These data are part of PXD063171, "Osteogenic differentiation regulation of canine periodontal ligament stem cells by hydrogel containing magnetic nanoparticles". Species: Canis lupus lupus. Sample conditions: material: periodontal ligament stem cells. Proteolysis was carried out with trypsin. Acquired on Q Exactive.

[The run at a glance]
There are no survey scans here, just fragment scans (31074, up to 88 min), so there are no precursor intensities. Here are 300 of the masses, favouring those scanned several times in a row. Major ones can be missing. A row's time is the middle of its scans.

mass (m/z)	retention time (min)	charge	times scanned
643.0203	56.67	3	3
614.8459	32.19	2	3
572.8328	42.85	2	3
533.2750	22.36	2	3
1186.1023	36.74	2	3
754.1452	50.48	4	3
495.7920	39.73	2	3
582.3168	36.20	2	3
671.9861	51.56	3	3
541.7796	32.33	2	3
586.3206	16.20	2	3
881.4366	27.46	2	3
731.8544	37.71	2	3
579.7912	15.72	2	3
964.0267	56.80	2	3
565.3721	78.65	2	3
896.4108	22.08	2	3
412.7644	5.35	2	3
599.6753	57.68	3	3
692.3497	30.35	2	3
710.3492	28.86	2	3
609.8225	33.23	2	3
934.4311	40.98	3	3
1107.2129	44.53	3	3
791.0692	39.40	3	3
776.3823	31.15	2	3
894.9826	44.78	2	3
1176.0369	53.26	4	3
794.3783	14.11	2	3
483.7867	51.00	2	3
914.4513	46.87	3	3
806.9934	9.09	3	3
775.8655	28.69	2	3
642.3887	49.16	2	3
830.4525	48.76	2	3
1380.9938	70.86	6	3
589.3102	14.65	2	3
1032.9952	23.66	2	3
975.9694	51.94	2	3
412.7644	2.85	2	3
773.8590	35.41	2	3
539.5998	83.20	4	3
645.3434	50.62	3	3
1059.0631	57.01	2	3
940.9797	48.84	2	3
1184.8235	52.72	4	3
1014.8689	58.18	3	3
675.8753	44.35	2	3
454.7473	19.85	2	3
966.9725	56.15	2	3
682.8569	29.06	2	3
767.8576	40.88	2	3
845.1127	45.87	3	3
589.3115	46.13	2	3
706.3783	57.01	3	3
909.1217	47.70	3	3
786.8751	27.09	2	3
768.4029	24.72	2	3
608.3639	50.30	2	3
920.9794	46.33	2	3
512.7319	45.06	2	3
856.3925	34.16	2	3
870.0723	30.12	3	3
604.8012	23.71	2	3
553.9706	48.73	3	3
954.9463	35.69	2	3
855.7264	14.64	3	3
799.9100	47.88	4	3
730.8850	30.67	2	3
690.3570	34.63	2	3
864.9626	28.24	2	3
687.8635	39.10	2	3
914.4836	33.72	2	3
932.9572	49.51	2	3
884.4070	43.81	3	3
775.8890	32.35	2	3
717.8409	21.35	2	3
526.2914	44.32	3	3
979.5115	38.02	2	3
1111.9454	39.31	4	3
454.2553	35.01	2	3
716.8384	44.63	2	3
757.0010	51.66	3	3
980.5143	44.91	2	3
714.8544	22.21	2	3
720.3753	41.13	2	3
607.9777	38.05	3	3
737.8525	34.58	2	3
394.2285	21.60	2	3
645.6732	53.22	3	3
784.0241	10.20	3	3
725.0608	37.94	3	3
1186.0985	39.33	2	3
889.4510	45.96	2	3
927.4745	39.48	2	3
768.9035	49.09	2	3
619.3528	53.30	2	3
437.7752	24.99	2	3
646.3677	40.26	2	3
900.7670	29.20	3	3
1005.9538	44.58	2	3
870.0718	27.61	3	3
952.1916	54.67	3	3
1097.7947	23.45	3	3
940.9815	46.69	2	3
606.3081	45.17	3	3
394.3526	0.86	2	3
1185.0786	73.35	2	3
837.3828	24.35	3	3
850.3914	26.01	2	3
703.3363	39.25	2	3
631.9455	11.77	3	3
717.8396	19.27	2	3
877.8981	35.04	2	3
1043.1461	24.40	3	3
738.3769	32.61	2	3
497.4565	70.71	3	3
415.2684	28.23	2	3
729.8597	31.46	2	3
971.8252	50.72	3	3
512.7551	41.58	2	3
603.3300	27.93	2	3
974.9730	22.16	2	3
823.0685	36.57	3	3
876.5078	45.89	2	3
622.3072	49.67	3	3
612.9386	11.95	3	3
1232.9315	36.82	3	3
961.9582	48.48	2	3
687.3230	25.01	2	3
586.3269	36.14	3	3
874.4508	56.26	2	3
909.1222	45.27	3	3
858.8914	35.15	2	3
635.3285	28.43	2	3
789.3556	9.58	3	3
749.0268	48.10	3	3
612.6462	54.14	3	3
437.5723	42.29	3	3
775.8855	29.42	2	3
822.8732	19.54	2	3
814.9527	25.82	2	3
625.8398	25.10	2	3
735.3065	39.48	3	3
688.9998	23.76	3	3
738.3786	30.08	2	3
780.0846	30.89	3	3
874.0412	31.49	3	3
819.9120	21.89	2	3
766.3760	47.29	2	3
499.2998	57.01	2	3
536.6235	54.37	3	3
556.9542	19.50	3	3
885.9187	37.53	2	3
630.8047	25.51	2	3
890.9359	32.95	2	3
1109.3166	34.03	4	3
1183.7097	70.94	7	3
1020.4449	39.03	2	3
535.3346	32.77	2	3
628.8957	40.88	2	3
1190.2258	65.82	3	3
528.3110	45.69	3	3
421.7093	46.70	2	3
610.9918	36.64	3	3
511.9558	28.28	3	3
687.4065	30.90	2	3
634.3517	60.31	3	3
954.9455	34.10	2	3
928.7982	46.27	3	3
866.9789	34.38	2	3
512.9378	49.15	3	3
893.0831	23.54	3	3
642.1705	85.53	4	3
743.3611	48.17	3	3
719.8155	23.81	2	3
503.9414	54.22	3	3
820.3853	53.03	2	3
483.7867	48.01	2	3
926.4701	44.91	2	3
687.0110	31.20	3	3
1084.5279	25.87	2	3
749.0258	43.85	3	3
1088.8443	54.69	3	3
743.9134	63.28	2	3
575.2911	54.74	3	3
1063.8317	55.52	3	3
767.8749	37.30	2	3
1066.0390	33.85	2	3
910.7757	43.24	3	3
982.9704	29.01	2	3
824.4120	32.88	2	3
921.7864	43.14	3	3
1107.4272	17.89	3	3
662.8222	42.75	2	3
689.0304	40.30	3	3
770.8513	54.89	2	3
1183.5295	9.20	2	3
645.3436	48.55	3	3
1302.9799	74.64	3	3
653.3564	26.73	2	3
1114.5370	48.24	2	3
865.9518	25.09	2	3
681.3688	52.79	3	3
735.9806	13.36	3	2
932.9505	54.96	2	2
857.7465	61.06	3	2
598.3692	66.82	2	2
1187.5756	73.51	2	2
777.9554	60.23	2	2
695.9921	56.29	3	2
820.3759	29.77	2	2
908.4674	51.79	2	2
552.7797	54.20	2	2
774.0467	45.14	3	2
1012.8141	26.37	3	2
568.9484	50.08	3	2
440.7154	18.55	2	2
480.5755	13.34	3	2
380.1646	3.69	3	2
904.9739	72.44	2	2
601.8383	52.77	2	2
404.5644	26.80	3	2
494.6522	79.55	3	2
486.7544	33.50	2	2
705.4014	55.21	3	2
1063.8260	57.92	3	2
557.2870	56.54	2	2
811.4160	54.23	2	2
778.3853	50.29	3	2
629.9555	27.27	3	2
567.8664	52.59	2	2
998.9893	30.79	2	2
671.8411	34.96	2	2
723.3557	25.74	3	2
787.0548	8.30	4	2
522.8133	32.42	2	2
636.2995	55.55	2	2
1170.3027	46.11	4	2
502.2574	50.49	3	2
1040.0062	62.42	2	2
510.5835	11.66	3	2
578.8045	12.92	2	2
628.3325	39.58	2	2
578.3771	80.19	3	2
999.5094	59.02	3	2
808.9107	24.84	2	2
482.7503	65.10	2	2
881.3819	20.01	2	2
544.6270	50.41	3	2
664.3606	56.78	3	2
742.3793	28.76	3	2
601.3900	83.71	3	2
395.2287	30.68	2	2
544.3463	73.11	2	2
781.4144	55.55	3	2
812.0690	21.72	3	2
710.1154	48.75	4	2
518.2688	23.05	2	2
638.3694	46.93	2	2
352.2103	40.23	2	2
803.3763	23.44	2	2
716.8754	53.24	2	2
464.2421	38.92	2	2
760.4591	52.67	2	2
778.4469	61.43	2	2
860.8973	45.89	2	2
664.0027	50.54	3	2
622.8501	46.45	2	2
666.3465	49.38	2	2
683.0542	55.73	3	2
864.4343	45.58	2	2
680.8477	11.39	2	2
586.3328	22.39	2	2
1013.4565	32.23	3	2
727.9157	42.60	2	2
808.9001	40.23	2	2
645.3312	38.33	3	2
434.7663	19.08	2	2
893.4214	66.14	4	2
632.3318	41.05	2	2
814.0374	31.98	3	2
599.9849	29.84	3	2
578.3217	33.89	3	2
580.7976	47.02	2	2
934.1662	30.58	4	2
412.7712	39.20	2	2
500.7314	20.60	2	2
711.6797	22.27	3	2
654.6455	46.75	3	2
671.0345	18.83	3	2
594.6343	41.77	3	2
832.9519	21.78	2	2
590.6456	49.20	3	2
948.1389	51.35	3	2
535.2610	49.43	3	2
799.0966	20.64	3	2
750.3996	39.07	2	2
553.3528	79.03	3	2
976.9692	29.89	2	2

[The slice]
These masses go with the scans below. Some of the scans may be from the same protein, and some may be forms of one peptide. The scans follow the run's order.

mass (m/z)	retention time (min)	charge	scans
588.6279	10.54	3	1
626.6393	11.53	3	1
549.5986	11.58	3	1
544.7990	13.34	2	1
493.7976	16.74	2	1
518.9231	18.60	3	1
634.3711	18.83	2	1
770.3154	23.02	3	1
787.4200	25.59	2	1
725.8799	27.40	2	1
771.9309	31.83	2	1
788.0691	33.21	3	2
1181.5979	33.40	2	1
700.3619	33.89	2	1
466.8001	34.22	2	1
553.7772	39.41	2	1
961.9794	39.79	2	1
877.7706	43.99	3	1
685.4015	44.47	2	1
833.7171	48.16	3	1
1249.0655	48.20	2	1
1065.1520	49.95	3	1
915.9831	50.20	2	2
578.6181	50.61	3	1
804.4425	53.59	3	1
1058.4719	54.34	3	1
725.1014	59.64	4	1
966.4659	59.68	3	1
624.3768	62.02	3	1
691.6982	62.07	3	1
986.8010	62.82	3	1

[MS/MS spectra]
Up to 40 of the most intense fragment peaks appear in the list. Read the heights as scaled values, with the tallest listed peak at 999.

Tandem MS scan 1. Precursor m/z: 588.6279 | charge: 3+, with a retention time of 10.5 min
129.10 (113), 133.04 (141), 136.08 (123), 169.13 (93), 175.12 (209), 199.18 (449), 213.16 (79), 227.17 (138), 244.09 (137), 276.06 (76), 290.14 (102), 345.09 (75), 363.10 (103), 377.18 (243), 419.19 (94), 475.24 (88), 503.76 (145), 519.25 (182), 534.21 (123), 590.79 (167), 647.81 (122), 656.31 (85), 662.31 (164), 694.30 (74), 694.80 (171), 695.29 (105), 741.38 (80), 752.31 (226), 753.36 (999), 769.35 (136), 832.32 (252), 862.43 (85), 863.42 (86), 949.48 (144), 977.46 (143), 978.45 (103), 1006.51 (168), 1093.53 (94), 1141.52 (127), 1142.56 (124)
Matched peaks: y1+ +R (175.12) | y5+ (519.25) | y6+ +H (656.31) | y7+ +P (753.36) | y7++ (377.18) | y9+ +PV (949.48) | y9++ (475.24) | y10+ +G (1006.51) | y10++ (503.76) | y11+ +S (1093.53) | y12++ +S (590.79) | y13++ +N (647.81) | y15++ +NE (769.35) | b2+ +LL (227.17) | a2+ (199.18) | internal-NE (244.09)
Peptide candidates:
- LLNENSSGPVPHGESAR - confident
From: Kinase D-interacting substrate of 220 kDa (KIDINS220, A0A8C0M898)

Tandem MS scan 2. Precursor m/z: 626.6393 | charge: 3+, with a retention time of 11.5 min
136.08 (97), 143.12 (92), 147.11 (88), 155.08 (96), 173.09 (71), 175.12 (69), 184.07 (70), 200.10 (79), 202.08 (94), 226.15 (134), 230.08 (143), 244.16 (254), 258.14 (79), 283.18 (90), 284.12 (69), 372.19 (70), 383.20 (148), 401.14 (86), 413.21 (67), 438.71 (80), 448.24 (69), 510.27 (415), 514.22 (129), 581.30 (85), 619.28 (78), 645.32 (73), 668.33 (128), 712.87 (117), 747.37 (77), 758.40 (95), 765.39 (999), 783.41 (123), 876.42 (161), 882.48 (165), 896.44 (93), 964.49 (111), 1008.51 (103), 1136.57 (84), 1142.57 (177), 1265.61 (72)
Matched peaks: y1+ +K (147.11) | y3+ +HE (413.21) | y4+ +P (510.27) | y5+ +A (581.30) | y6+ +S (668.33) | y7+ +P (765.39) | y7++ (383.20) | y9+ +AQ (964.49) | y11+ +AT (1136.57) | y12+ +E (1265.61) | b2+ +ND (230.08) | b4+ +GN (401.14) | b5+ +L (514.22) | y2-H2O+ (258.14) | y7-H2O+ (747.37) | y8-NH3+ (876.42) | y8-NH3++ (438.71) | a2+ (202.08) | internal-AT-H2O (155.08) | internal-AT (173.09) | internal-AQ (200.10) | internal-ATAQ (372.19) | internal-PSAPHE (619.28)
Peptide candidates:
- NDGNLVEATAQPSAPHEK - confident
From: Signal peptide peptidase-like 2A (SPPL2A, A0A8C0PN91)

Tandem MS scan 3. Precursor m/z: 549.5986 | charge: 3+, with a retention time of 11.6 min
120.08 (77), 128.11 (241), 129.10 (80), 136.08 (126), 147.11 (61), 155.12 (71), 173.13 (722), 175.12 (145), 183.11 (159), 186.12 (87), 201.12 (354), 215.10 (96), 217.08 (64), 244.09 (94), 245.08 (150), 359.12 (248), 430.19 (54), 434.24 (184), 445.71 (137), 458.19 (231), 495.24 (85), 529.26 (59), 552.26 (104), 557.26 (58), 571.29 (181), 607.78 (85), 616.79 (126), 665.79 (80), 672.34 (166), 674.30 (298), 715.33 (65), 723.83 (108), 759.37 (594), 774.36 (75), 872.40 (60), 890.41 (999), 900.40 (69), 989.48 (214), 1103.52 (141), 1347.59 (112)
Matched peaks: y1+ +R (175.12) | y4+ +STA (434.24) | y5+ +H (571.29) | y6+ +T (672.34) | y7+ +S (759.37) | y8+ +M (890.41) | y8++ (445.71) | y9+ +V (989.48) | y9++ (495.24) | y10+ +N (1103.52) | y10++ (552.26) | y11++ +E (616.79) | y12+ +D (1347.59) | y12++ (674.30) | y13++ +V (723.83) | y14++ +T (774.36) | b2+ +VT (201.12) | y8-H2O+ (872.40) | y11-H2O++ (607.78) | y12-NH3++ (665.79) | b2-H2O+ (183.11) | a2+ (173.13) | internal-VD (215.10) | internal-DE-CO (217.08) | internal-EN (244.09) | internal-DE (245.08) | internal-DEN (359.12) | internal-VDEN (458.19)
Peptide candidates:
- VTVDENVMSTHSTAR - confident
From: FAT atypical cadherin 1 (FAT1, A0A8P0N9U4)

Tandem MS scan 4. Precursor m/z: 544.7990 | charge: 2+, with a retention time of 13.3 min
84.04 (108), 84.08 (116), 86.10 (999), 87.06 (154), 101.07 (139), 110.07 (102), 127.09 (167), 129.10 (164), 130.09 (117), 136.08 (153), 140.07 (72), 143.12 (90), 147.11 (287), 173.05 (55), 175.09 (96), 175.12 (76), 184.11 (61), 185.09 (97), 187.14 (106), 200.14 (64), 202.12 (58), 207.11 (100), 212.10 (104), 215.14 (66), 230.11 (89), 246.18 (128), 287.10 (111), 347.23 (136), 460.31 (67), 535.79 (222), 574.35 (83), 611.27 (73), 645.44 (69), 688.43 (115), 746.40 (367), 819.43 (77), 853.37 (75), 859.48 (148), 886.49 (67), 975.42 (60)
Matched peaks: y1+ +K (147.11) | y2+ +V (246.18) | y3+ +T (347.23) | y4+ +I (460.31) | y5+ +N (574.35) | y7+ +GD (746.40) | y8+ +L (859.48) | b2+ +QT (230.11) | y1-H2O+ (129.10) | y1-NH3+ (130.09) | b2-H2O+ (212.10) | b6-H2O+ (611.27) | a1+ (101.07) | a2+ (202.12) | precursor-H2O++ (535.79) | internal-GD (173.05) | internal-TL-CO (187.14) | internal-TL (215.14) | internal-GDN (287.10) | imm(Q-NH3) (84.04) | imm(K-NH3) (84.08) | imm(L/I) (86.10) | imm(N) (87.06)
Peptide candidates:
- QTLGDNITVK - confident
From: Signal peptide peptidase-like 2A (SPPL2A, A0A8C0PN91)

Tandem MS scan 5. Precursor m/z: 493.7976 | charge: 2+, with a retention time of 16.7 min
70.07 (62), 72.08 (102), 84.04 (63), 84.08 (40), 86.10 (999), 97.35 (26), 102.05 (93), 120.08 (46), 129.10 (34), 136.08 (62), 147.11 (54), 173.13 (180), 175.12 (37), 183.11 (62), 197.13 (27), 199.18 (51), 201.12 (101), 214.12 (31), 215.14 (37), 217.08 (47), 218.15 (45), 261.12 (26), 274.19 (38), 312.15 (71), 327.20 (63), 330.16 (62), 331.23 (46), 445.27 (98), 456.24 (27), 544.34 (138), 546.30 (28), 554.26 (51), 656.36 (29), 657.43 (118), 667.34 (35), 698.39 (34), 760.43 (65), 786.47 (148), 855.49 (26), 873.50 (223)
Matched peaks: y1+ +K (147.11) | y2+ +A (218.15) | y3+ +L (331.23) | y4+ +N (445.27) | y5+ +V (544.34) | y6+ +I (657.43) | y7+ +E (786.47) | y8+ +S (873.50) | b2+ +LS (201.12) | b3+ +E (330.16) | b6+ +IVN (656.36) | y1-H2O+ (129.10) | y8-H2O+ (855.49) | b2-H2O+ (183.11) | b3-H2O+ (312.15) | a2+ (173.13) | internal-VN (214.12) | internal-SE (217.08) | internal-IVN (327.20) | internal-EIVN (456.24) | imm(V) (72.08) | imm(E-H2O) (84.04) | imm(K-NH3) (84.08) | imm(L/I) (86.10) | imm(E) (102.05)
Peptide candidates:
- LSEIVNLAK - confident
From: succinate--CoA ligase (ADP-forming) (A0A8C0PD99)

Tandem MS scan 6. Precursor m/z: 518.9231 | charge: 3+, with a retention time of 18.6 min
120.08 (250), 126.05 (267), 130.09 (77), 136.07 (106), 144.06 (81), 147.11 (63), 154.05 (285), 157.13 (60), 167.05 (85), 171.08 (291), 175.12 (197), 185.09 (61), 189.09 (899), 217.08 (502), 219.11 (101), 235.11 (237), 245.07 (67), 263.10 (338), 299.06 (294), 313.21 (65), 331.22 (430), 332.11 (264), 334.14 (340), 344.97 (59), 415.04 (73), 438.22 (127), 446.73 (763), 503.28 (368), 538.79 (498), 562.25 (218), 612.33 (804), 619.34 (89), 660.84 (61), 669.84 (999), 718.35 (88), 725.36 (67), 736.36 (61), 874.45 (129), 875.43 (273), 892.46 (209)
Matched peaks: y1+ +R (175.12) | y2+ +R (331.22) | y7+ (892.46) | y7++ (446.73) | y8++ +L (503.28) | y9++ +A (538.79) | y10++ +F (612.33) | y11++ +D (669.84) | b2+ +SE (217.08) | b3+ +D (332.11) | y2-H2O+ (313.21) | y7-H2O+ (874.45) | y7-NH3+ (875.43) | y7-NH3++ (438.22) | y11-H2O++ (660.84) | y12-H2O++ (725.36) | a2+ (189.09) | internal-PS (185.09) | internal-FA (219.11) | internal-DF-CO (235.11) | internal-ED (245.07) | internal-DF (263.10) | internal-DFA (334.14) | internal-PSYVD (562.25) | internal-PSYVDR (718.35) | imm(F) (120.08) | imm(Y) (136.07)
Peptide candidates:
- SEDFALPSYVDRR - confident
From: Cytochrome c oxidase subunit 4 (COX4I1, A0A8I3MX58)

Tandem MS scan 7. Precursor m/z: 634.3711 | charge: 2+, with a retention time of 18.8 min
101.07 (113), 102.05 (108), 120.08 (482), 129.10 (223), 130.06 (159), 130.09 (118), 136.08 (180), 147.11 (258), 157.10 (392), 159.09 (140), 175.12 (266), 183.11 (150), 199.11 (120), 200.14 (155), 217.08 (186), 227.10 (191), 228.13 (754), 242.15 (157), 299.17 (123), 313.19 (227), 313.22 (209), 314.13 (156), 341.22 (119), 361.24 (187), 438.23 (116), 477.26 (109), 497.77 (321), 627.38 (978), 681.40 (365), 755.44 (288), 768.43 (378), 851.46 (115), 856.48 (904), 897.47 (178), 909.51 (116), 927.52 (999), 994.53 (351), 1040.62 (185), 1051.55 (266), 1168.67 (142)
Matched peaks: y1+ +R (175.12) | y5+ (627.38) | y6+ +Q (755.44) | y7+ +T (856.48) | y8+ +A (927.52) | y11+ +GAL (1168.67) | b2+ +VG (157.10) | b3+ +A (228.13) | b4+ +L (341.22) | y8-H2O+ (909.51) | a2+ (129.10) | a3+ (200.14) | a4+ (313.22) | internal-GAL (242.15) | internal-GALA (313.19) | imm(Q) (101.07) | imm(E) (102.05)
Peptide candidates:
- VGALATQPLLER - confident
From: Apolipoprotein E (APOE, P18649)

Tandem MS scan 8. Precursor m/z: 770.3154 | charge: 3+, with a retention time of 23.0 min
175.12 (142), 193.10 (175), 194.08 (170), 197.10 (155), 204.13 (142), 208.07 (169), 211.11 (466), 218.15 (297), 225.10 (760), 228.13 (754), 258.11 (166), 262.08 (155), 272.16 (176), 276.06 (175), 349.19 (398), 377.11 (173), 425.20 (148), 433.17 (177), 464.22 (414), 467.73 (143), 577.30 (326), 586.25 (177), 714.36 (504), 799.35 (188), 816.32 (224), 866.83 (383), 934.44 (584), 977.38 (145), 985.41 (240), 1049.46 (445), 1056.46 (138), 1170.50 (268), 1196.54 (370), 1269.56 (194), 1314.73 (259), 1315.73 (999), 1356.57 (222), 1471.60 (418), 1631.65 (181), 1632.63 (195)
Matched peaks: y2+ +AK (218.15) | y3+ +M (349.19) | y4+ +D (464.22) | y5+ +L (577.30) | y6+ +H (714.36) | y8+ +GY (934.44) | y8++ (467.73) | y9+ +D (1049.46) | y10+ +F (1196.54) | y11+ +C[Carbamidomethyl] (1356.57) | y12+ +D (1471.60) | y13+ +C[Carbamidomethyl] (1631.65) | y13++ (816.32) | b2+ +VQ (228.13) | b14++ (866.83) | b2-NH3+ (211.11) | internal-QE (258.11) | internal-TC[Carbamidomethyl] (262.08) | internal-C[Carbamidomethyl]D (276.06) | internal-TC[Carbamidomethyl]D (377.11)
Peptide candidates:
- VQEGYTC[Carbamidomethyl]DC[Carbamidomethyl]FDGYHLDMAK - confident
From: Latent-transforming growth factor beta-binding protein 1 (LTBP1, A0A8P0SBA8)

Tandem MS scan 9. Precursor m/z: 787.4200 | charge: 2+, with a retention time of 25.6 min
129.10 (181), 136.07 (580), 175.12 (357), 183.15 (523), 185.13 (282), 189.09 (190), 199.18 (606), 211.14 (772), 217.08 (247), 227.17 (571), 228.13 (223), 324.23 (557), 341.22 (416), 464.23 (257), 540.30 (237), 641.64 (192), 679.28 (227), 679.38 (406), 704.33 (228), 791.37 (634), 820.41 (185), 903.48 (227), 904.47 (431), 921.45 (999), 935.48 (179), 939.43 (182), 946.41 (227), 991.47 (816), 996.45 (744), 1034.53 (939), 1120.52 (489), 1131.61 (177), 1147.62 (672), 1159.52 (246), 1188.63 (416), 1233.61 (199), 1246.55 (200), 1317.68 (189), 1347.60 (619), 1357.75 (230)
Matched peaks: y4+ (464.23) | y7+ +QDI (820.41) | y8+ +T (921.45) | y9+ +I (1034.53) | y10+ +L (1147.62) | y12+ +PL (1357.75) | y12++ (679.38) | b2+ +SE (217.08) | b5+ +PLL (540.30) | y1-H2O+ (129.10) | a2+ (189.09) | internal-PLL (324.23)
Peptide candidates:
- SEPLLITQDISETK - probable
From: Protocadherin gamma subfamily C, 5 (LOC478038, A0A8C0Q0Q6)
Probably mixed in: LLTSYGFIQC[Carbamidomethyl]SER [z=2] - y1+ (175.12) | b2+ (227.17) | y5+ (679.28) | y7+ (939.43) | y8+ (996.45) | y9+ (1159.52) | y10+ (1246.55)

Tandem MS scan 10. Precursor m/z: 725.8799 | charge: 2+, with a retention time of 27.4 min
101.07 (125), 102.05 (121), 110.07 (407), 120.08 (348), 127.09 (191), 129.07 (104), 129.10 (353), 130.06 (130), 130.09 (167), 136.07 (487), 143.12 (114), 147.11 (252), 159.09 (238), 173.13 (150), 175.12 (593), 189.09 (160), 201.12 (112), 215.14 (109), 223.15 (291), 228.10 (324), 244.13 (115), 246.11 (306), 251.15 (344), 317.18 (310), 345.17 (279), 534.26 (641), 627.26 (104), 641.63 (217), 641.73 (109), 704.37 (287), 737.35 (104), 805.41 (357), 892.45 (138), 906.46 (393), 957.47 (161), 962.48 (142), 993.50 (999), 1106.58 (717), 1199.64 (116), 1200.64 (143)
Matched peaks: y1+ +R (175.12) | y4+ +PFD (534.26) | y6+ +GI (704.37) | y7+ +T (805.41) | y8+ +T (906.46) | y9+ +S (993.50) | y10+ +L (1106.58) | b2+ +TS (189.09) | b3+ +G (246.11) | b4+ +V (345.17) | b3-H2O+ (228.10) | a4+ (317.18) | internal-LS-CO (173.13) | internal-LS (201.12) | internal-SGV (244.13) | imm(F) (120.08)
Peptide candidates:
- TSGVLSTTGIPFDR - confident
From: FAT atypical cadherin 1 (FAT1, A0A8P0N9U4)

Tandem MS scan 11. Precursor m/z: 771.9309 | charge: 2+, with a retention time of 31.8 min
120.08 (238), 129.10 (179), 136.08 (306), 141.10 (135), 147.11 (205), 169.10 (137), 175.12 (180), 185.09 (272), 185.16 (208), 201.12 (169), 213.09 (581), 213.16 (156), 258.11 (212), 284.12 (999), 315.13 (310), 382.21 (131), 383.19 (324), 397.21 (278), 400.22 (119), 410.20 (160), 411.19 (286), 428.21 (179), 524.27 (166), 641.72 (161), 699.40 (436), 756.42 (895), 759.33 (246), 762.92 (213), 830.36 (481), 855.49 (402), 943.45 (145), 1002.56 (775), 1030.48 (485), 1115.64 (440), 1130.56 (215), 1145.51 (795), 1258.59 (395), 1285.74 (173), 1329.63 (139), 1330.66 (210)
Matched peaks: y1+ +K (147.11) | y7+ (699.40) | y8+ +G (756.42) | y9+ +V (855.49) | y10+ +F (1002.56) | y11+ +I (1115.64) | y13+ +GI (1285.74) | b2+ +QE (258.11) | b3+ +G (315.13) | b4+ +I (428.21) | y1-H2O+ (129.10) | b4-H2O+ (410.20) | b4-NH3+ (411.19) | b5-NH3+ (524.27) | a4+ (400.22) | precursor-H2O++ (762.92) | internal-PS (185.09) | imm(F) (120.08)
Peptide candidates:
- QEGIIFVGPPSSAIK - confident
From: Methylcrotonoyl-CoA carboxylase subunit alpha, mitochondrial (MCCC1, A0A8C0TIF6)
Probably mixed in: DPALDSLAYEYER [z=2] - y1+ (175.12) | b2+ (213.09) | b3+ (284.12) | b4+ (397.21) | y5+ (759.33) | y6+ (830.36) | y7+ (943.45) | y8+ (1030.48) | y9+ (1145.51) | y10+ (1258.59) | y11+ (1329.63)

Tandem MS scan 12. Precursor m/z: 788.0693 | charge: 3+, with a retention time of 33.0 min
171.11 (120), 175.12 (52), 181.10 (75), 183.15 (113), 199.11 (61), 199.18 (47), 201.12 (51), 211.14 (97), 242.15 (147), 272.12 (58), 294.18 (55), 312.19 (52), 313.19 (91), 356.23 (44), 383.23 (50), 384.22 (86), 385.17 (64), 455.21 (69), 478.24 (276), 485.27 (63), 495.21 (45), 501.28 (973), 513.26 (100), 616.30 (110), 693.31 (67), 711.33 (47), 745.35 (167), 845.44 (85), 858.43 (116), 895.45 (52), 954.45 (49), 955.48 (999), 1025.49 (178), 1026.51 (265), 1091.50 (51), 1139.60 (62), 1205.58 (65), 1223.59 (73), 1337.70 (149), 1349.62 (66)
Matched peaks: y1+ +R (175.12) | y5+ (501.28) | y6+ +D (616.30) | y7+ +E (745.35) | y8+ +L (858.43) | y9+ +P (955.48) | y9++ (478.24) | y10+ +A (1026.51) | y11+ +L (1139.60) | y13+ +PT (1337.70) | b2+ +GL (171.11) | b3+ +A (242.15) | b4+ +A (313.19) | b5+ +A (384.22) | b6+ +E (513.26) | b11+ (954.45) | b12+ +A (1025.49) | b14+ +PT (1223.59) | b14-H2O+ (1205.58) | a5+ (356.23) | a6+ (485.27) | internal-PT-H2O (181.10) | internal-PL-CO (183.15) | internal-PT (199.11) | internal-PL (211.14) | internal-AAE (272.12) | internal-PTL-H2O (294.18) | internal-PTL (312.19) | internal-APTL (383.23) | internal-PTAN[Deamidated] (385.17) | internal-PLED (455.21)
Peptide candidates:
- GLAAAEPTAN[Deamidated]GAPTLAPLEDPGATR - probable
From: Amino acid transporter (SLC1A5, K7ZSN9)

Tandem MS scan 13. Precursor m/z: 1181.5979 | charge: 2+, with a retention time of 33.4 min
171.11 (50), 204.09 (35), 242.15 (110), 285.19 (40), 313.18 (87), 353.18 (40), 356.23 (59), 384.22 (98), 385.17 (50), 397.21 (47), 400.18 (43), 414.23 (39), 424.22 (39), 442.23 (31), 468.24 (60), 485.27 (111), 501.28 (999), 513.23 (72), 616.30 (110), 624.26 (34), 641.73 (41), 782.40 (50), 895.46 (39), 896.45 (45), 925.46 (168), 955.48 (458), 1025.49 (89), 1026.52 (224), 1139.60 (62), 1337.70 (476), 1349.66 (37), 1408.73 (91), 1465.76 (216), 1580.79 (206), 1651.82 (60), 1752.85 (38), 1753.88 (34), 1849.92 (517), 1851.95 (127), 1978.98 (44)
Same neutral mass as scan 12, at another charge and at about the same time. Recurring here: that scan's b5+, b12+, y5+, y6+, y9+, y10+, y11+ and y13+.
Matched peaks: y5+ (501.28) | y6+ +D (616.30) | y9+ +PLE (955.48) | y10+ +A (1026.52) | y11+ +L (1139.60) | y13+ +PT (1337.70) | y14+ +A (1408.73) | y15+ +G (1465.76) | y16+ +N[Deamidated] (1580.79) | y17+ +A (1651.82) | y18+ +T (1752.85) | y19+ +P (1849.92) | y19++ (925.46) | y20+ +E (1978.98) | b2+ +GL (171.11) | b3+ +A (242.15) | b4+ +A (313.18) | b5+ +A (384.22) | b9+ (782.40) | b12+ +N[Deamidated]GA (1025.49) | a4+ (285.19) | a5+ (356.23) | internal-PTAN[Deamidated] (385.17) | internal-PTAN[Deamidated]GA (513.23)
Peptide candidates:
- GLAAAEPTAN[Deamidated]GAPTLAPLEDPGATR - confident
From: Amino acid transporter (SLC1A5, K7ZSN9)

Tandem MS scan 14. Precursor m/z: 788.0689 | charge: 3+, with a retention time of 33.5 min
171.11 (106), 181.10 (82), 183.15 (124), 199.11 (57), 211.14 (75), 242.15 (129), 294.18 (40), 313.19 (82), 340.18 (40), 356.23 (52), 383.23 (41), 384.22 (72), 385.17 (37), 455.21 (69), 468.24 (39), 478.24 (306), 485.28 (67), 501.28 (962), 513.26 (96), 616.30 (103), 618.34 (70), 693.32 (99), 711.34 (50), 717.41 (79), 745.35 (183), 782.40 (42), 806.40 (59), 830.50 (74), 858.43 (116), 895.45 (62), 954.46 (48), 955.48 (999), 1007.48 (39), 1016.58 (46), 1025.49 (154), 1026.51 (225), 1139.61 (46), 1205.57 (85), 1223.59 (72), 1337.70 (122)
Same precursor as scan 12. The peaks in common include that scan's y6+, y7+, y8+, y9+, y9++, y10+, y11+ and y13+.
Matched peaks: y5+ (501.28) | y6+ +D (616.30) | y7+ +E (745.35) | y8+ +L (858.43) | y9+ +P (955.48) | y9++ (478.24) | y10+ +A (1026.51) | y11+ +L (1139.61) | y13+ +PT (1337.70) | b2+ +GL (171.11) | b3+ +A (242.15) | b4+ +A (313.19) | b5+ +A (384.22) | b6+ +E (513.26) | b9+ +PTA (782.40) | b11+ +N[Deamidated]G (954.46) | b12+ +A (1025.49) | b14+ +PT (1223.59) | b12-H2O+ (1007.48) | b14-H2O+ (1205.57) | a5+ (356.23) | internal-PT-H2O (181.10) | internal-PL-CO (183.15) | internal-PT (199.11) | internal-PL (211.14) | internal-PLE (340.18) | internal-APTL (383.23) | internal-PTAN[Deamidated] (385.17) | internal-PLED (455.21)
Peptide candidates:
- GLAAAEPTAN[Deamidated]GAPTLAPLEDPGATR - probable
From: Amino acid transporter (SLC1A5, K7ZSN9)

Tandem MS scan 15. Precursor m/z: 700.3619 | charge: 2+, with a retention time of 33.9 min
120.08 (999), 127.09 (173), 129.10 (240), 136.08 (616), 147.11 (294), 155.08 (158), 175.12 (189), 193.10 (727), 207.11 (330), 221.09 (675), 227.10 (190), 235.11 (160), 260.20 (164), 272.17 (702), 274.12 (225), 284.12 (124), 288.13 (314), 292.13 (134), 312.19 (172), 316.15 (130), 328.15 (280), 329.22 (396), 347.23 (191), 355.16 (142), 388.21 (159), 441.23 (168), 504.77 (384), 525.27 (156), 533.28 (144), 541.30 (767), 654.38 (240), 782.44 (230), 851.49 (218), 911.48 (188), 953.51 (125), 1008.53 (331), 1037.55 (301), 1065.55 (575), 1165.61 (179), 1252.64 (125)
Matched peaks: y1+ +K (147.11) | y2+ +I (260.20) | y3+ +S (347.23) | y7+ (851.49) | y9+ +GE (1037.55) | y11+ +GA (1165.61) | y12+ +S (1252.64) | b2+ +FS (235.11) | b3+ +G (292.13) | y1-H2O+ (129.10) | y3-H2O+ (329.22) | b3-H2O+ (274.12) | a2+ (207.11) | imm(F) (120.08) | imm(Y) (136.08)
Peptide candidates:
- FSGAGEYDILSIK - confident
From: FAT atypical cadherin 1 (FAT1, A0A8P0N9U4)

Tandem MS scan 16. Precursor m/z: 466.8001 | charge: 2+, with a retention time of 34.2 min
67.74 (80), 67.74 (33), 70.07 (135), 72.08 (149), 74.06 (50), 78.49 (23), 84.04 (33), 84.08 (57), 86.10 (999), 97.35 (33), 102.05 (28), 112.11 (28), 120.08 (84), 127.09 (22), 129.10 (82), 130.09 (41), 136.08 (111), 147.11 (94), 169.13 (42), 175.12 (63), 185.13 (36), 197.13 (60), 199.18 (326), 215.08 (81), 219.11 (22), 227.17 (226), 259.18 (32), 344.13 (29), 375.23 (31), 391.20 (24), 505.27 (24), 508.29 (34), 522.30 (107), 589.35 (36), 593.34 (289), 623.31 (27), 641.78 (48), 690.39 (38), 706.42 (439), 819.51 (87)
Matched peaks: y1+ +R (175.12) | y3+ +IS (375.23) | y4+ +F (522.30) | y5+ +A (593.34) | y6+ +I (706.42) | y7+ +L (819.51) | b2+ +IL (227.17) | y4-NH3+ (505.27) | a2+ (199.18) | internal-IA (185.13) | internal-AF (219.11) | imm(L/I) (86.10) | imm(F) (120.08)
Peptide candidates:
- ILIAFISR - confident
From: Signal peptide peptidase-like 2A (SPPL2A, A0A8C0PN91)

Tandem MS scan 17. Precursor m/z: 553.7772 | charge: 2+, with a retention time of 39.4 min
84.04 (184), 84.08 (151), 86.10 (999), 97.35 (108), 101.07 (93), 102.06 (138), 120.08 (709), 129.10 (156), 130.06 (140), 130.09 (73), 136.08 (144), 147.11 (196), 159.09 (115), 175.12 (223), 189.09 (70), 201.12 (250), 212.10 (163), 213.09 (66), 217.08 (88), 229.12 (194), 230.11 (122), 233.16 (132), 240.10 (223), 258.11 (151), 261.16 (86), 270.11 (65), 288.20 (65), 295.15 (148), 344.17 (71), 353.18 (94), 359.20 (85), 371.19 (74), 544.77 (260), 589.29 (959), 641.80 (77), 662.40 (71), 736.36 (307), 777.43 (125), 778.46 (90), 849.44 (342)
Matched peaks: y1+ +R (175.12) | y4+ +PMW (589.29) | y4++ (295.15) | y5+ +F (736.36) | y6+ +L (849.44) | b2+ +QE (258.11) | b3+ +L (371.19) | y2-NH3+ (344.17) | b2-H2O+ (240.10) | b3-H2O+ (353.18) | a1+ (101.07) | a2+ (230.11) | precursor-H2O++ (544.77) | internal-LF-CO (233.16) | internal-LF (261.16) | imm(E-H2O) (84.04) | imm(L/I) (86.10) | imm(E) (102.06) | imm(F) (120.08) | imm(W) (159.09)
Peptide candidates:
- QELFPMWR - confident
From: Ferric oxidoreductase domain-containing protein (A0A8C0MQ69)

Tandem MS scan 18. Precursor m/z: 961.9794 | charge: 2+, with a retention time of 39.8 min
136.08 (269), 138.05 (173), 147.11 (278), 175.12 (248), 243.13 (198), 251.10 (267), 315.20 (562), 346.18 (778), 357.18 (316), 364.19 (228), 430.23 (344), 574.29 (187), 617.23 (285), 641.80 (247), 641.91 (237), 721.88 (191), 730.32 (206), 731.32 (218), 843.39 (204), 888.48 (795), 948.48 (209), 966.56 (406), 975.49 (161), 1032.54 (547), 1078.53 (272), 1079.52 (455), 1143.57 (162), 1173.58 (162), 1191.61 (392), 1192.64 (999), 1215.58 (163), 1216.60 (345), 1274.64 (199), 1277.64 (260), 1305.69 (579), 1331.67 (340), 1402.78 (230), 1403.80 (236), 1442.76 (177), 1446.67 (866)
Matched peaks: y1+ +K (147.11) | y3+ +PA (315.20) | y4+ +D (430.23) | y8+ (888.48) | y10+ +GS (1032.54) | y12+ +NQ (1274.64) | y13+ +G (1331.67) | y14+ +D (1446.67) | b2+ +YS (251.10) | b3+ +I (364.19) | y11-NH3+ (1143.57) | b3-H2O+ (346.18) | b5-H2O+ (574.29) | imm(Y) (136.08)
Peptide candidates:
- YSIIDGNQGSPFTIDPAK - confident
From: FAT atypical cadherin 1 (FAT1, A0A8P0N9U4)

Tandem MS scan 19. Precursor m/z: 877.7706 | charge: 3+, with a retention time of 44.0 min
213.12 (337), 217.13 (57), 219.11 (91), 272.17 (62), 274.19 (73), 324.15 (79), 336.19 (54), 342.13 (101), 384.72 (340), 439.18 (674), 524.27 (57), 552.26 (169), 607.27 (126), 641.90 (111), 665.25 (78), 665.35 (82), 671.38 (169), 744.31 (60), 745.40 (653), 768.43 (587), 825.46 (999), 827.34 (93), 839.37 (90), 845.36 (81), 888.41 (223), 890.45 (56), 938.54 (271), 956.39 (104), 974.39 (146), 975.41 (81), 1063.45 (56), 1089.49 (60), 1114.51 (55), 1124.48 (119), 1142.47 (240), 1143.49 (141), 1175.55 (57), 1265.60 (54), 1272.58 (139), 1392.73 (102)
Matched peaks: y6+ (671.38) | y6++ (336.19) | y7+ +P (768.43) | y7++ (384.72) | y8+ +G (825.46) | y9+ +L (938.54) | y14++ (745.40) | b8+ (845.36) | b9+ +E (974.39) | b11+ +PA (1142.47) | b8-H2O+ (827.34) | b9-H2O+ (956.39) | b11-H2O+ (1124.48) | internal-PED (342.13) | internal-PPED (439.18) | internal-PPEDL (552.26) | internal-PPEDLL (665.35)
Peptide candidates:
- ELGEGEETEPAPPEDLLGPPQALSR - probable
From: Reticulophagy regulator family member 2 (RETREG2, A0A8C0MU19)

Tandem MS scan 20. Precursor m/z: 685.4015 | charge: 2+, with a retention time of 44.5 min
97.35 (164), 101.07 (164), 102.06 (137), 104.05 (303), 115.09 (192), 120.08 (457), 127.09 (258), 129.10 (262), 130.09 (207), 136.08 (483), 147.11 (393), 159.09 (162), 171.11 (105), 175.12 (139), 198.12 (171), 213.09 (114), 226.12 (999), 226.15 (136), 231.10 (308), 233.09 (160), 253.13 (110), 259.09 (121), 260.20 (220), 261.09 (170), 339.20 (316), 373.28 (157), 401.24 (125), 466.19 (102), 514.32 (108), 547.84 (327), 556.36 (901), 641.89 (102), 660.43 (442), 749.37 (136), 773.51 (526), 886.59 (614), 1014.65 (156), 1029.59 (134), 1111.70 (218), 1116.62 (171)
Matched peaks: y1+ +K (147.11) | y2+ +L (260.20) | y3+ +L (373.28) | y6+ +STV (660.43) | y7+ +L (773.51) | y8+ +L (886.59) | y9+ +Q (1014.65) | y10+ +P (1111.70) | y10++ (556.36) | b2+ +EE (259.09) | y1-H2O+ (129.10) | y1-NH3+ (130.09) | y10-NH3++ (547.84) | b4-H2O+ (466.19) | a1+ (102.06) | a2+ (231.10) | internal-PQ-CO (198.12) | internal-PQ (226.12) | internal-PQL (339.20) | internal-LSTV (401.24) | imm(Q) (101.07)
Peptide candidates:
- EEPQLLSTVLLK - confident
From: FAT atypical cadherin 1 (FAT1, A0A8P0N9U4)

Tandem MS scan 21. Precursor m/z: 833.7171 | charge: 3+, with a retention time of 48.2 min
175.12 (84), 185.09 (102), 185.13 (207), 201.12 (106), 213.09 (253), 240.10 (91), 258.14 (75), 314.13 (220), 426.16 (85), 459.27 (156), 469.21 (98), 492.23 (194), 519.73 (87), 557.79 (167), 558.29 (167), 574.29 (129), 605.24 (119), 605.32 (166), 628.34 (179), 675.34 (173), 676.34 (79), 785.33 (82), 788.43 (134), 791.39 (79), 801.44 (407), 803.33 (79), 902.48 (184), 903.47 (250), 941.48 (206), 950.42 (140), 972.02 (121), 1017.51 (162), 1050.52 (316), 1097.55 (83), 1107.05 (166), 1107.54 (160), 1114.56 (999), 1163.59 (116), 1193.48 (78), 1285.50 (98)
Matched peaks: y4+ (492.23) | y5+ +I (605.32) | y7+ +PV (801.44) | y8+ +T (902.48) | y9+ +D (1017.51) | y10+ +P (1114.56) | y10++ (557.79) | b6+ (605.24) | b9+ +PTF (950.42) | y2-H2O+ (258.14) | y10-NH3+ (1097.55) | b8-H2O+ (785.33) | internal-PD-CO (185.09) | internal-IS (201.12) | internal-PD (213.09) | internal-DPT (314.13) | y10++ 13C (558.29)
Peptide candidates:
- MGFGPDPTFSSC[Carbamidomethyl]VPDTPVISEEK picked at isotope +2 - probable
From: Latent-transforming growth factor beta-binding protein 1 (LTBP1, A0A8P0SBA8)

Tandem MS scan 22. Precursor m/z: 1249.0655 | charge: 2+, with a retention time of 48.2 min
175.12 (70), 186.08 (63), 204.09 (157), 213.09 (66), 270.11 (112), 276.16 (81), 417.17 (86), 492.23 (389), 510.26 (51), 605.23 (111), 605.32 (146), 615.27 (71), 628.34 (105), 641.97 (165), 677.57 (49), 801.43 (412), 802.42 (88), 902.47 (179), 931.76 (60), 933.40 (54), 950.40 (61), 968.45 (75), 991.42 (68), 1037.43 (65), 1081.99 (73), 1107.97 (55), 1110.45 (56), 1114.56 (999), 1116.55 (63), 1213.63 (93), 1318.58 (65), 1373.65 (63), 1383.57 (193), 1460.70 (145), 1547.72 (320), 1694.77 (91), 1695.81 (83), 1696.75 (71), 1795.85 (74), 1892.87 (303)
Matched peaks: y2+ +EK (276.16) | y4+ +SE (492.23) | y5+ +I (605.32) | y7+ +PV (801.43) | y8+ +T (902.47) | y10+ +PD (1114.56) | y11+ +V (1213.63) | y12+ +C[Carbamidomethyl] (1373.65) | y13+ +S (1460.70) | y14+ +S (1547.72) | y15+ +F (1694.77) | y16+ +T (1795.85) | y17+ +P (1892.87) | b6+ (605.23) | b9+ +PTF (950.40) | b10+ +S (1037.43) | b13+ +SC[Carbamidomethyl]V (1383.57) | internal-PD (213.09) | internal-GPD (270.11) | internal-PDTPV (510.26)
Peptide candidates:
- MGFGPDPTFSSC[Carbamidomethyl]VPDTPVISEEK - confident
From: Latent-transforming growth factor beta-binding protein 1 (LTBP1, A0A8P0SBA8)

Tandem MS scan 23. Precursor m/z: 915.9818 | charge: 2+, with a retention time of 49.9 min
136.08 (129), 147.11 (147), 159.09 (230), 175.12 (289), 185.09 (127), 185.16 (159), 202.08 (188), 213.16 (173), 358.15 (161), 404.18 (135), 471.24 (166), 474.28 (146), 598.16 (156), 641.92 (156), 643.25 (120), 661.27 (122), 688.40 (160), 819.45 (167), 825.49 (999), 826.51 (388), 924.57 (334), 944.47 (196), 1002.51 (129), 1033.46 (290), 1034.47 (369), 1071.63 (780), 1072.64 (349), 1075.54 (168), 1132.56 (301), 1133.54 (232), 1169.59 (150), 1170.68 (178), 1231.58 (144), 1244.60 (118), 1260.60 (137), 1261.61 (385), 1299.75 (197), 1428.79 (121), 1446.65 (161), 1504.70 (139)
Matched peaks: y1+ +R (175.12) | y7+ (825.49) | y8+ +V (924.57) | y9+ +F (1071.63) | y10+ +V (1170.68) | y11+ +E (1299.75) | y12+ +E (1428.79) | b6+ (661.27) | b2-H2O+ (185.09) | b6-H2O+ (643.25)
Peptide candidates:
- TTEAEEVFVPVLNINR - probable
From: Exopolyphosphatase PRUNE1 (PRUNE1, A0A8I3PAL6)

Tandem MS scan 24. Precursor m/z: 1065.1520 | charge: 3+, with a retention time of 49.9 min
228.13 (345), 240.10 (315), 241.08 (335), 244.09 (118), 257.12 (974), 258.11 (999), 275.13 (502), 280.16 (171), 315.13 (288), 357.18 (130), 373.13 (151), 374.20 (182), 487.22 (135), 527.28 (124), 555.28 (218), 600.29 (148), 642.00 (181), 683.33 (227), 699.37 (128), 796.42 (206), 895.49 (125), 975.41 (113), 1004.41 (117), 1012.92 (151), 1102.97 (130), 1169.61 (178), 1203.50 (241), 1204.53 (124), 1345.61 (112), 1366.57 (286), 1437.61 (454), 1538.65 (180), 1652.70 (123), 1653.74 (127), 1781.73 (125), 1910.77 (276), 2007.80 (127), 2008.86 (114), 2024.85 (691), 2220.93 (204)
Matched peaks: y2+ +QQ (275.13) | y3+ +V (374.20) | y11+ (1169.61) | b9+ (975.41) | b11+ +LD (1203.50) | b12+ +Y (1366.57) | b13+ +A (1437.61) | b14+ +T (1538.65) | b15+ +N (1652.70) | b16+ +E (1781.73) | b17+ +E (1910.77) | b18++ +N (1012.92) | b20+ +PV (2220.93) | y2-H2O+ (257.12) | y2-NH3+ (258.11) | y3-NH3+ (357.18) | b18-NH3+ (2007.80) | b18-NH3++ (1004.41) | internal-QV (228.13) | internal-NE (244.09) | internal-GEQ (315.13) | internal-NEE (373.13) | internal-PVTAGE (555.28)
Peptide candidates:
- GSGYQVMDHLDYATNEENPVTAGEQIVQQ - probable
From: Signal peptide peptidase-like 2A (SPPL2A, A0A8C0PN91)

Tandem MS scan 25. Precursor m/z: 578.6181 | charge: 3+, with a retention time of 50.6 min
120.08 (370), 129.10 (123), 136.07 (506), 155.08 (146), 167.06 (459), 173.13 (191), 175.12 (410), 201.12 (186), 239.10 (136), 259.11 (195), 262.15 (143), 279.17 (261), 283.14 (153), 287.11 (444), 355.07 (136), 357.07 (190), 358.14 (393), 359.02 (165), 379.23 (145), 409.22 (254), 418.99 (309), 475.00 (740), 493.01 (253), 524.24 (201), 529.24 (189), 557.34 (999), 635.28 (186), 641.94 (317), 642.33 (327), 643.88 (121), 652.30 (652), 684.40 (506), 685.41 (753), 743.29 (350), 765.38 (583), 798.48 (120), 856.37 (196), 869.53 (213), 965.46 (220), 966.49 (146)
Matched peaks: y1+ +R (175.12) | y2+ +S (262.15) | y3+ +F (409.22) | y4+ +D (524.24) | y5+ +Q (652.30) | y6+ +L (765.38) | b1+ +[Delta:H(2)C(2)]-Q (155.08) | b2+ +Q (283.14) | b6+ (743.29) | b7+ +L (856.37) | y5-NH3+ (635.28) | imm(F) (120.08)
Peptide candidates:
- [Delta:H(2)C(2)]-QQSEEDLLLQDFSR - probable
From: Translocon-associated protein subunit gamma (SSR3, A0A8P0TKL1)

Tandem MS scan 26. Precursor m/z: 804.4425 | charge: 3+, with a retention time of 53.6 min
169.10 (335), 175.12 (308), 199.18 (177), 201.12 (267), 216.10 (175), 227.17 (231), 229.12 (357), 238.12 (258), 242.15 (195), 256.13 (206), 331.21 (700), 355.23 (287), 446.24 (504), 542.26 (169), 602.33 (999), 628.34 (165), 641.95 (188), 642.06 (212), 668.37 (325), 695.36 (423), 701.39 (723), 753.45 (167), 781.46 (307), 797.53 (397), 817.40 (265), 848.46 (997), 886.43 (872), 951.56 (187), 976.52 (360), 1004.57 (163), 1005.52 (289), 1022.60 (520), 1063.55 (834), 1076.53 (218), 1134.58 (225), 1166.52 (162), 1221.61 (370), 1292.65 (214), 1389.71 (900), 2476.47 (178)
Matched peaks: y1+ +R (175.12) | y3+ +GV (331.21) | y4+ +D (446.24) | y6+ +GV (602.33) | y7+ +V (701.39) | y8+ +F (848.46) | y9+ +Q (976.52) | y10+ +S (1063.55) | y11+ +A (1134.58) | y12+ +S (1221.61) | y13+ +A (1292.65) | y14+ +P (1389.71) | y14++ (695.36) | b2+ +LL (227.17) | b3+ +Q (355.23) | b8+ (668.37) | b9+ +L (781.46) | b11+ +LG (951.56) | b12+ +A (1022.60) | b12-H2O+ (1004.57) | a2+ (199.18) | internal-AP (169.10) | internal-SQ (216.10) | internal-PAS-H2O (238.12) | internal-LQ (242.15) | internal-PAS (256.13) | internal-PASASQ (542.26)
Peptide candidates:
- LLQAAGGGLLGAPASASQFVGVDGVR - confident
From: a variant or close relative of Protocadherin gamma subfamily C, 5 (LOC478038, A0A8C0Q0Q6)

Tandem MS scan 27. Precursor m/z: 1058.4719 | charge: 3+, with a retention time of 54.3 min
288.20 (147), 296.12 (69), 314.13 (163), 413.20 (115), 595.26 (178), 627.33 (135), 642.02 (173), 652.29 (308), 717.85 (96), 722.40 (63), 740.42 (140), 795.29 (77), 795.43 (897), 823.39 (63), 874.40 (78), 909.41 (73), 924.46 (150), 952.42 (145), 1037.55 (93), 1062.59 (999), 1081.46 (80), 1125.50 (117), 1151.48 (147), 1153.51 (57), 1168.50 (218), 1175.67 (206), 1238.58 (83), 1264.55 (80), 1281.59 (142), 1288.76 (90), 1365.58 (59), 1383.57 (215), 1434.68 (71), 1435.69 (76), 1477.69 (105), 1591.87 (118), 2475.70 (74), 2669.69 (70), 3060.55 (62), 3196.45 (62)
Matched peaks: y4+ (595.26) | y5+ +G (652.29) | y6+ +K[Carbamyl] (823.39) | y7+ +E (952.42) | y8+ +E (1081.46) | y9+ +S (1168.50) | y10+ +I (1281.59) | y12+ +PV (1477.69) | b13+ (1383.57) | y9-NH3+ (1151.48) | y10-NH3+ (1264.55) | b13-H2O+ (1365.58) | internal-DPT-H2O (296.12) | internal-DPT (314.13) | internal-VPDT (413.20)
Peptide candidates:
- MGFGPDPTFSSC[Carbamidomethyl]VPDTPVISEEK[Carbamyl]GPC[Carbamidomethyl]YR - possible
From: Latent-transforming growth factor beta-binding protein 1 (LTBP1, A0A8P0SBA8), if the peptide is right

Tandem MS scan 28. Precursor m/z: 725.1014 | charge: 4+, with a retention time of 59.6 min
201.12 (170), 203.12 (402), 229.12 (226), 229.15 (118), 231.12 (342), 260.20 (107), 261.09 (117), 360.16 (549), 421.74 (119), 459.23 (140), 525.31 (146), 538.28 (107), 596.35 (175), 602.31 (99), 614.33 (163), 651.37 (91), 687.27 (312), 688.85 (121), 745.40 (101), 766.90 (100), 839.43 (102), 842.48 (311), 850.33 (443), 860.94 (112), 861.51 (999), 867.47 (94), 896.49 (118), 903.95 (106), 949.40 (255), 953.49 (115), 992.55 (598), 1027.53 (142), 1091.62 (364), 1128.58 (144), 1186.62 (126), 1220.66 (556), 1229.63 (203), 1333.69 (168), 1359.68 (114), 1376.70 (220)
Matched peaks: y2+ +LK (260.20) | y5+ +GAH (525.31) | y6+ +A (596.35) | y8+ +EK[Carbamyl] (896.49) | y9+ +M (1027.53) | y10+ +T (1128.58) | y11+ +T (1229.63) | y12+ +F (1376.70) | y12++ (688.85) | y14++ +GV (766.90) | y16++ +ST (860.94) | b7+ (687.27) | b8+ +Y (850.33) | b9+ +V (949.40) | y12-NH3+ (1359.68)
Peptide candidates:
- WGDAGAEYVVESTGVFTTMEK[Carbamyl]AGAHLK - probable
From: Glyceraldehyde-3-phosphate dehydrogenase (GAPDH, Q28259)

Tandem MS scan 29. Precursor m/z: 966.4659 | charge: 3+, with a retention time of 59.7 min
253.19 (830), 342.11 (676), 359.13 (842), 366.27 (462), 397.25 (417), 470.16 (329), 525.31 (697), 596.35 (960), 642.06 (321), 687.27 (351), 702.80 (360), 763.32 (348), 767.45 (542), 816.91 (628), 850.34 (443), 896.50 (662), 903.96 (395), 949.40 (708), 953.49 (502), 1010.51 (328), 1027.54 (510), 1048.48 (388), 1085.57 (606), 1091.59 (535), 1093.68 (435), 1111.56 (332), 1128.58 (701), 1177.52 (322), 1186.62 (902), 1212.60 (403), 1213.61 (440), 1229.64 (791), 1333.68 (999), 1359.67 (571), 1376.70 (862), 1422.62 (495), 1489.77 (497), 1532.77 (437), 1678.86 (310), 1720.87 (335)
Same neutral mass as scan 28, in a different charge state and at about the same time. Recurring here: scan 28's b9+, y5+, y6+, y8+, y9+, y10+, y11+ and y12+.
Matched peaks: y3+ +HLK (397.25) | y5+ +GA (525.31) | y6+ +A (596.35) | y7+ +K[Carbamyl] (767.45) | y8+ +E (896.50) | y9+ +M (1027.54) | y10+ +T (1128.58) | y11+ +T (1229.64) | y12+ +F (1376.70) | y14+ +GV (1532.77) | y16+ +ST (1720.87) | b3+ +WGD (359.13) | b7+ (687.27) | b8+ +Y (850.34) | b9+ +V (949.40) | b10+ +V (1048.48) | b11+ +E (1177.52) | b14+ +STG (1422.62) | y9-NH3+ (1010.51) | y10-NH3+ (1111.56) | y11-NH3+ (1212.60) | y12-NH3+ (1359.67) | y11-NH3+ 13C (1213.61)
Peptide candidates:
- WGDAGAEYVVESTGVFTTMEK[Carbamyl]AGAHLK - probable
From: Glyceraldehyde-3-phosphate dehydrogenase (GAPDH, Q28259)

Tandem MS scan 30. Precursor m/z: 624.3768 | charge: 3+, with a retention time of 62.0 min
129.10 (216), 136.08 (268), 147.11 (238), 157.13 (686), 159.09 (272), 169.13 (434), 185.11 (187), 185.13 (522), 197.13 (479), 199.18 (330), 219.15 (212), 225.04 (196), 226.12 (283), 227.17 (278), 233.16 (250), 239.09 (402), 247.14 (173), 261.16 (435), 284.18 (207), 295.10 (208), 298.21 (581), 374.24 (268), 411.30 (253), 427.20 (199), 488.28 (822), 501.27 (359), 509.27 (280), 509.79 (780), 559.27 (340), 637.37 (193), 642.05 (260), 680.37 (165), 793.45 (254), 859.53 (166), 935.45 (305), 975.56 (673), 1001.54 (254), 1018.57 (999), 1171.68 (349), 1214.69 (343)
Matched peaks: y1+ +K (147.11) | y4+ +SFQ (509.27) | y5+ +K[Carbamyl] (680.37) | y6+ +L (793.45) | y8+ +PQ (1018.57) | y8++ (509.79) | y10+ +PV (1214.69) | b2+ +AI (185.13) | b3+ +I (298.21) | b4+ +I (411.30) | y1-H2O+ (129.10) | y8-NH3+ (1001.54) | y8-NH3++ (501.27) | a2+ (157.13) | internal-VP-CO (169.13) | internal-VP (197.13) | internal-II-CO (199.18) | internal-FV-CO (219.15) | internal-PQ (226.12) | internal-II (227.17) | internal-IF-CO (233.16) | internal-FV (247.14) | internal-IF (261.16) | internal-IIF (374.24)
Peptide candidates:
- AIIIFVPVPQLK[Carbamyl]SFQK - probable
From: 40S ribosomal protein S7 (A0A8C0NJK7)

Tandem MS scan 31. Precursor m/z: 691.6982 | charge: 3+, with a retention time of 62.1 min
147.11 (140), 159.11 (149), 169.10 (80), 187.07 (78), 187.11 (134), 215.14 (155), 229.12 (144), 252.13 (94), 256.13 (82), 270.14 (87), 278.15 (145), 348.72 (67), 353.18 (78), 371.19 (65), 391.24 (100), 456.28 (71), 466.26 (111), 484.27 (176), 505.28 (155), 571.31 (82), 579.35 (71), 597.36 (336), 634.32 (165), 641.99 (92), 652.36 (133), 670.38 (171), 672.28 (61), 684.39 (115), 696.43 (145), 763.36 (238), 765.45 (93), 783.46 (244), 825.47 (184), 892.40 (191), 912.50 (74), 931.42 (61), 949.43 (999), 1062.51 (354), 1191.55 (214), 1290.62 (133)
Matched peaks: y1+ +K (147.11) | y2+ +M (278.15) | y3+ +L (391.24) | y4+ +N (505.28) | y5+ +E (634.32) | y6+ +E (763.36) | y7+ +E (892.40) | y8+ +G (949.43) | y9+ +L (1062.51) | y10+ +E (1191.55) | y11+ +V (1290.62) | b2+ +VS (187.11) | b7+ (670.38) | b8+ +L (783.46) | y8-H2O+ (931.42) | b2-H2O+ (169.10) | b7-H2O+ (652.36) | b8-H2O+ (765.45) | a2+ (159.11) | internal-GE (187.07) | internal-TL (215.14) | internal-VE (229.12) | internal-PAT-H2O (252.13) | internal-SPA (256.13) | internal-PAT (270.14) | internal-PATT (371.19) | internal-PATTL (484.27) | internal-PATTLL (597.36)
Peptide candidates:
- VSPATTLLVELGEEENLMK - confident
From: BCL2 like 13 (BCL2L13, A0A8P0SK92)

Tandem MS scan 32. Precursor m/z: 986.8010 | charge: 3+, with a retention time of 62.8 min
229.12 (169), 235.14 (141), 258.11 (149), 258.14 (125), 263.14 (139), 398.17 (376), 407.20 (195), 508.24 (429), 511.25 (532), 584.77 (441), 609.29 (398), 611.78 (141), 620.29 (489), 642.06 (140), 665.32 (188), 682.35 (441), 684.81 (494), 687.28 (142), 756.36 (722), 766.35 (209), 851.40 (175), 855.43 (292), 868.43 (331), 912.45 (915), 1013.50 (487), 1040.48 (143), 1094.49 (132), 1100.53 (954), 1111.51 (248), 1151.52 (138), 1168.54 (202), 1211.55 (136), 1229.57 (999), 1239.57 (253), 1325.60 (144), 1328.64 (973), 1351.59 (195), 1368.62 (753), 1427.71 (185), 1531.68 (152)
Matched peaks: y3+ +MEK (407.20) | y4+ +T (508.24) | y5+ +T (609.29) | y6+ +F (756.36) | y7+ +V (855.43) | y8+ +G (912.45) | y9+ +T (1013.50) | y10+ +S (1100.53) | y11+ +E (1229.57) | y12+ +V (1328.64) | y13+ +V (1427.71) | b4+ (398.17) | b5+ +I (511.25) | b6+ +K[Carbamyl] (682.35) | b7+ +W (868.43) | b9+ +GD (1040.48) | b10+ +A (1111.51) | b11+ +G (1168.54) | b11++ (584.77) | b12+ +A (1239.57) | b12++ (620.29) | b13+ +E (1368.62) | b13++ (684.81) | b14+ +Y (1531.68) | b14++ (766.35) | y2-H2O+ (258.14) | y11-H2O+ (1211.55) | b6-NH3+ (665.32) | b7-NH3+ (851.40) | b10-NH3+ (1094.49) | b11-NH3+ (1151.52) | b12-NH3++ (611.78) | b13-NH3+ (1351.59) | internal-VE (229.12) | internal-YV-CO (235.14) | internal-GAE (258.11) | internal-YV (263.14)
Peptide candidates:
- DPANIK[Carbamyl]WGDAGAEYVVESTGVFTTMEK - probable
From: Glyceraldehyde-3-phosphate dehydrogenase (GAPDH, Q28259)

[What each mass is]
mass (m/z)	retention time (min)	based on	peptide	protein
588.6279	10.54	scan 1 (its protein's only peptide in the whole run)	LLNENSSGPVPHGESAR	KIDINS220 (rests on one peptide)
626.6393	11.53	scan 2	NDGNLVEATAQPSAPHEK	SPPL2A
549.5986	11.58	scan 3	VTVDENVMSTHSTAR	FAT1
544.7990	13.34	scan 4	QTLGDNITVK	SPPL2A
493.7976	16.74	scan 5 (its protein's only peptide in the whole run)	LSEIVNLAK	succinate--CoA ligase (ADP-forming) (A0A8C0PD99) (rests on one peptide)
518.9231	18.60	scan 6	SEDFALPSYVDRR	COX4I1
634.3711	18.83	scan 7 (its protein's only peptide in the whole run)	VGALATQPLLER	APOE (rests on one peptide)
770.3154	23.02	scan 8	VQEGYTC[Carbamidomethyl]DC[Carbamidomethyl]FDGYHLDMAK	LTBP1
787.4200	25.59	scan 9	SEPLLITQDISETK	Protocadherin gamma subfamily C, 5 (A0A8C0Q0Q6)
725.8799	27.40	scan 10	TSGVLSTTGIPFDR	FAT1
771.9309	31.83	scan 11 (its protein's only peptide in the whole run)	QEGIIFVGPPSSAIK	MCCC1 (rests on one peptide)
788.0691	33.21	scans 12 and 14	GLAAAEPTAN[Deamidated]GAPTLAPLEDPGATR	SLC1A5
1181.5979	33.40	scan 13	GLAAAEPTAN[Deamidated]GAPTLAPLEDPGATR	SLC1A5
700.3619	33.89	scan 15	FSGAGEYDILSIK	FAT1
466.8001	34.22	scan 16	ILIAFISR	SPPL2A
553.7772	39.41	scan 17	QELFPMWR	Ferric oxidoreductase domain-containing protein (A0A8C0MQ69)
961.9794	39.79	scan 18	YSIIDGNQGSPFTIDPAK	FAT1
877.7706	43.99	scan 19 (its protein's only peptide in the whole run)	ELGEGEETEPAPPEDLLGPPQALSR	RETREG2 (rests on one peptide)
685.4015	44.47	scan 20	EEPQLLSTVLLK	FAT1
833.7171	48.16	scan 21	MGFGPDPTFSSC[Carbamidomethyl]VPDTPVISEEK picked at isotope +2	LTBP1
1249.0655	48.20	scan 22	MGFGPDPTFSSC[Carbamidomethyl]VPDTPVISEEK	LTBP1
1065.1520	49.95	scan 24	GSGYQVMDHLDYATNEENPVTAGEQIVQQ	SPPL2A
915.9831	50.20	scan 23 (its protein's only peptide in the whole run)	TTEAEEVFVPVLNINR	PRUNE1 (rests on one peptide)
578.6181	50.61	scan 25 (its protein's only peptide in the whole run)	[Delta:H(2)C(2)]-QQSEEDLLLQDFSR	SSR3 (rests on one peptide)
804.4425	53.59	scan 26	LLQAAGGGLLGAPASASQFVGVDGVR	a variant or close relative of Protocadherin gamma subfamily C, 5 (A0A8C0Q0Q6)
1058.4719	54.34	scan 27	MGFGPDPTFSSC[Carbamidomethyl]VPDTPVISEEK[Carbamyl]GPC[Carbamidomethyl]YR (only a guess)	LTBP1, if the peptide is right
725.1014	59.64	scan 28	WGDAGAEYVVESTGVFTTMEK[Carbamyl]AGAHLK	GAPDH
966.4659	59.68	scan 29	WGDAGAEYVVESTGVFTTMEK[Carbamyl]AGAHLK	GAPDH
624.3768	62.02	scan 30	AIIIFVPVPQLK[Carbamyl]SFQK	40S ribosomal protein S7 (A0A8C0NJK7)
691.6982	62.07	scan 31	VSPATTLLVELGEEENLMK	BCL2L13
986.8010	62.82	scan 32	DPANIK[Carbamyl]WGDAGAEYVVESTGVFTTMEK	GAPDH

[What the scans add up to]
- Scans 2, 4, 16 and 24: 4 peptides of Signal peptide peptidase-like 2A (SPPL2A, A0A8C0PN91). These scans cover residues 138-145, 153-162, 387-404 and 514-542 of its 542 residues.
- Scans 3, 10, 15, 18 and 20: 5 peptides of FAT atypical cadherin 1 (FAT1, A0A8P0N9U4). These scans cover residues 903-914, 1314-1326, 2051-2064, 3398-3415 and 3778-3792 of its 4646 residues.
- Scans 8, 21 and 22: 2 peptides of Latent-transforming growth factor beta-binding protein 1 (LTBP1, A0A8P0SBA8). These scans cover residues 643-665 and 1626-1644 of its 1708 residues. Scan 27 may belong here too.
- Scans 9 and 26: 2 peptides of Protocadherin gamma subfamily C, 5 (LOC478038, A0A8C0Q0Q6) or of its close relatives.
- Scans 28, 29 and 32: 2 peptides of Glyceraldehyde-3-phosphate dehydrogenase (GAPDH, Q28259). These scans cover residues 79-111 of its 333 residues.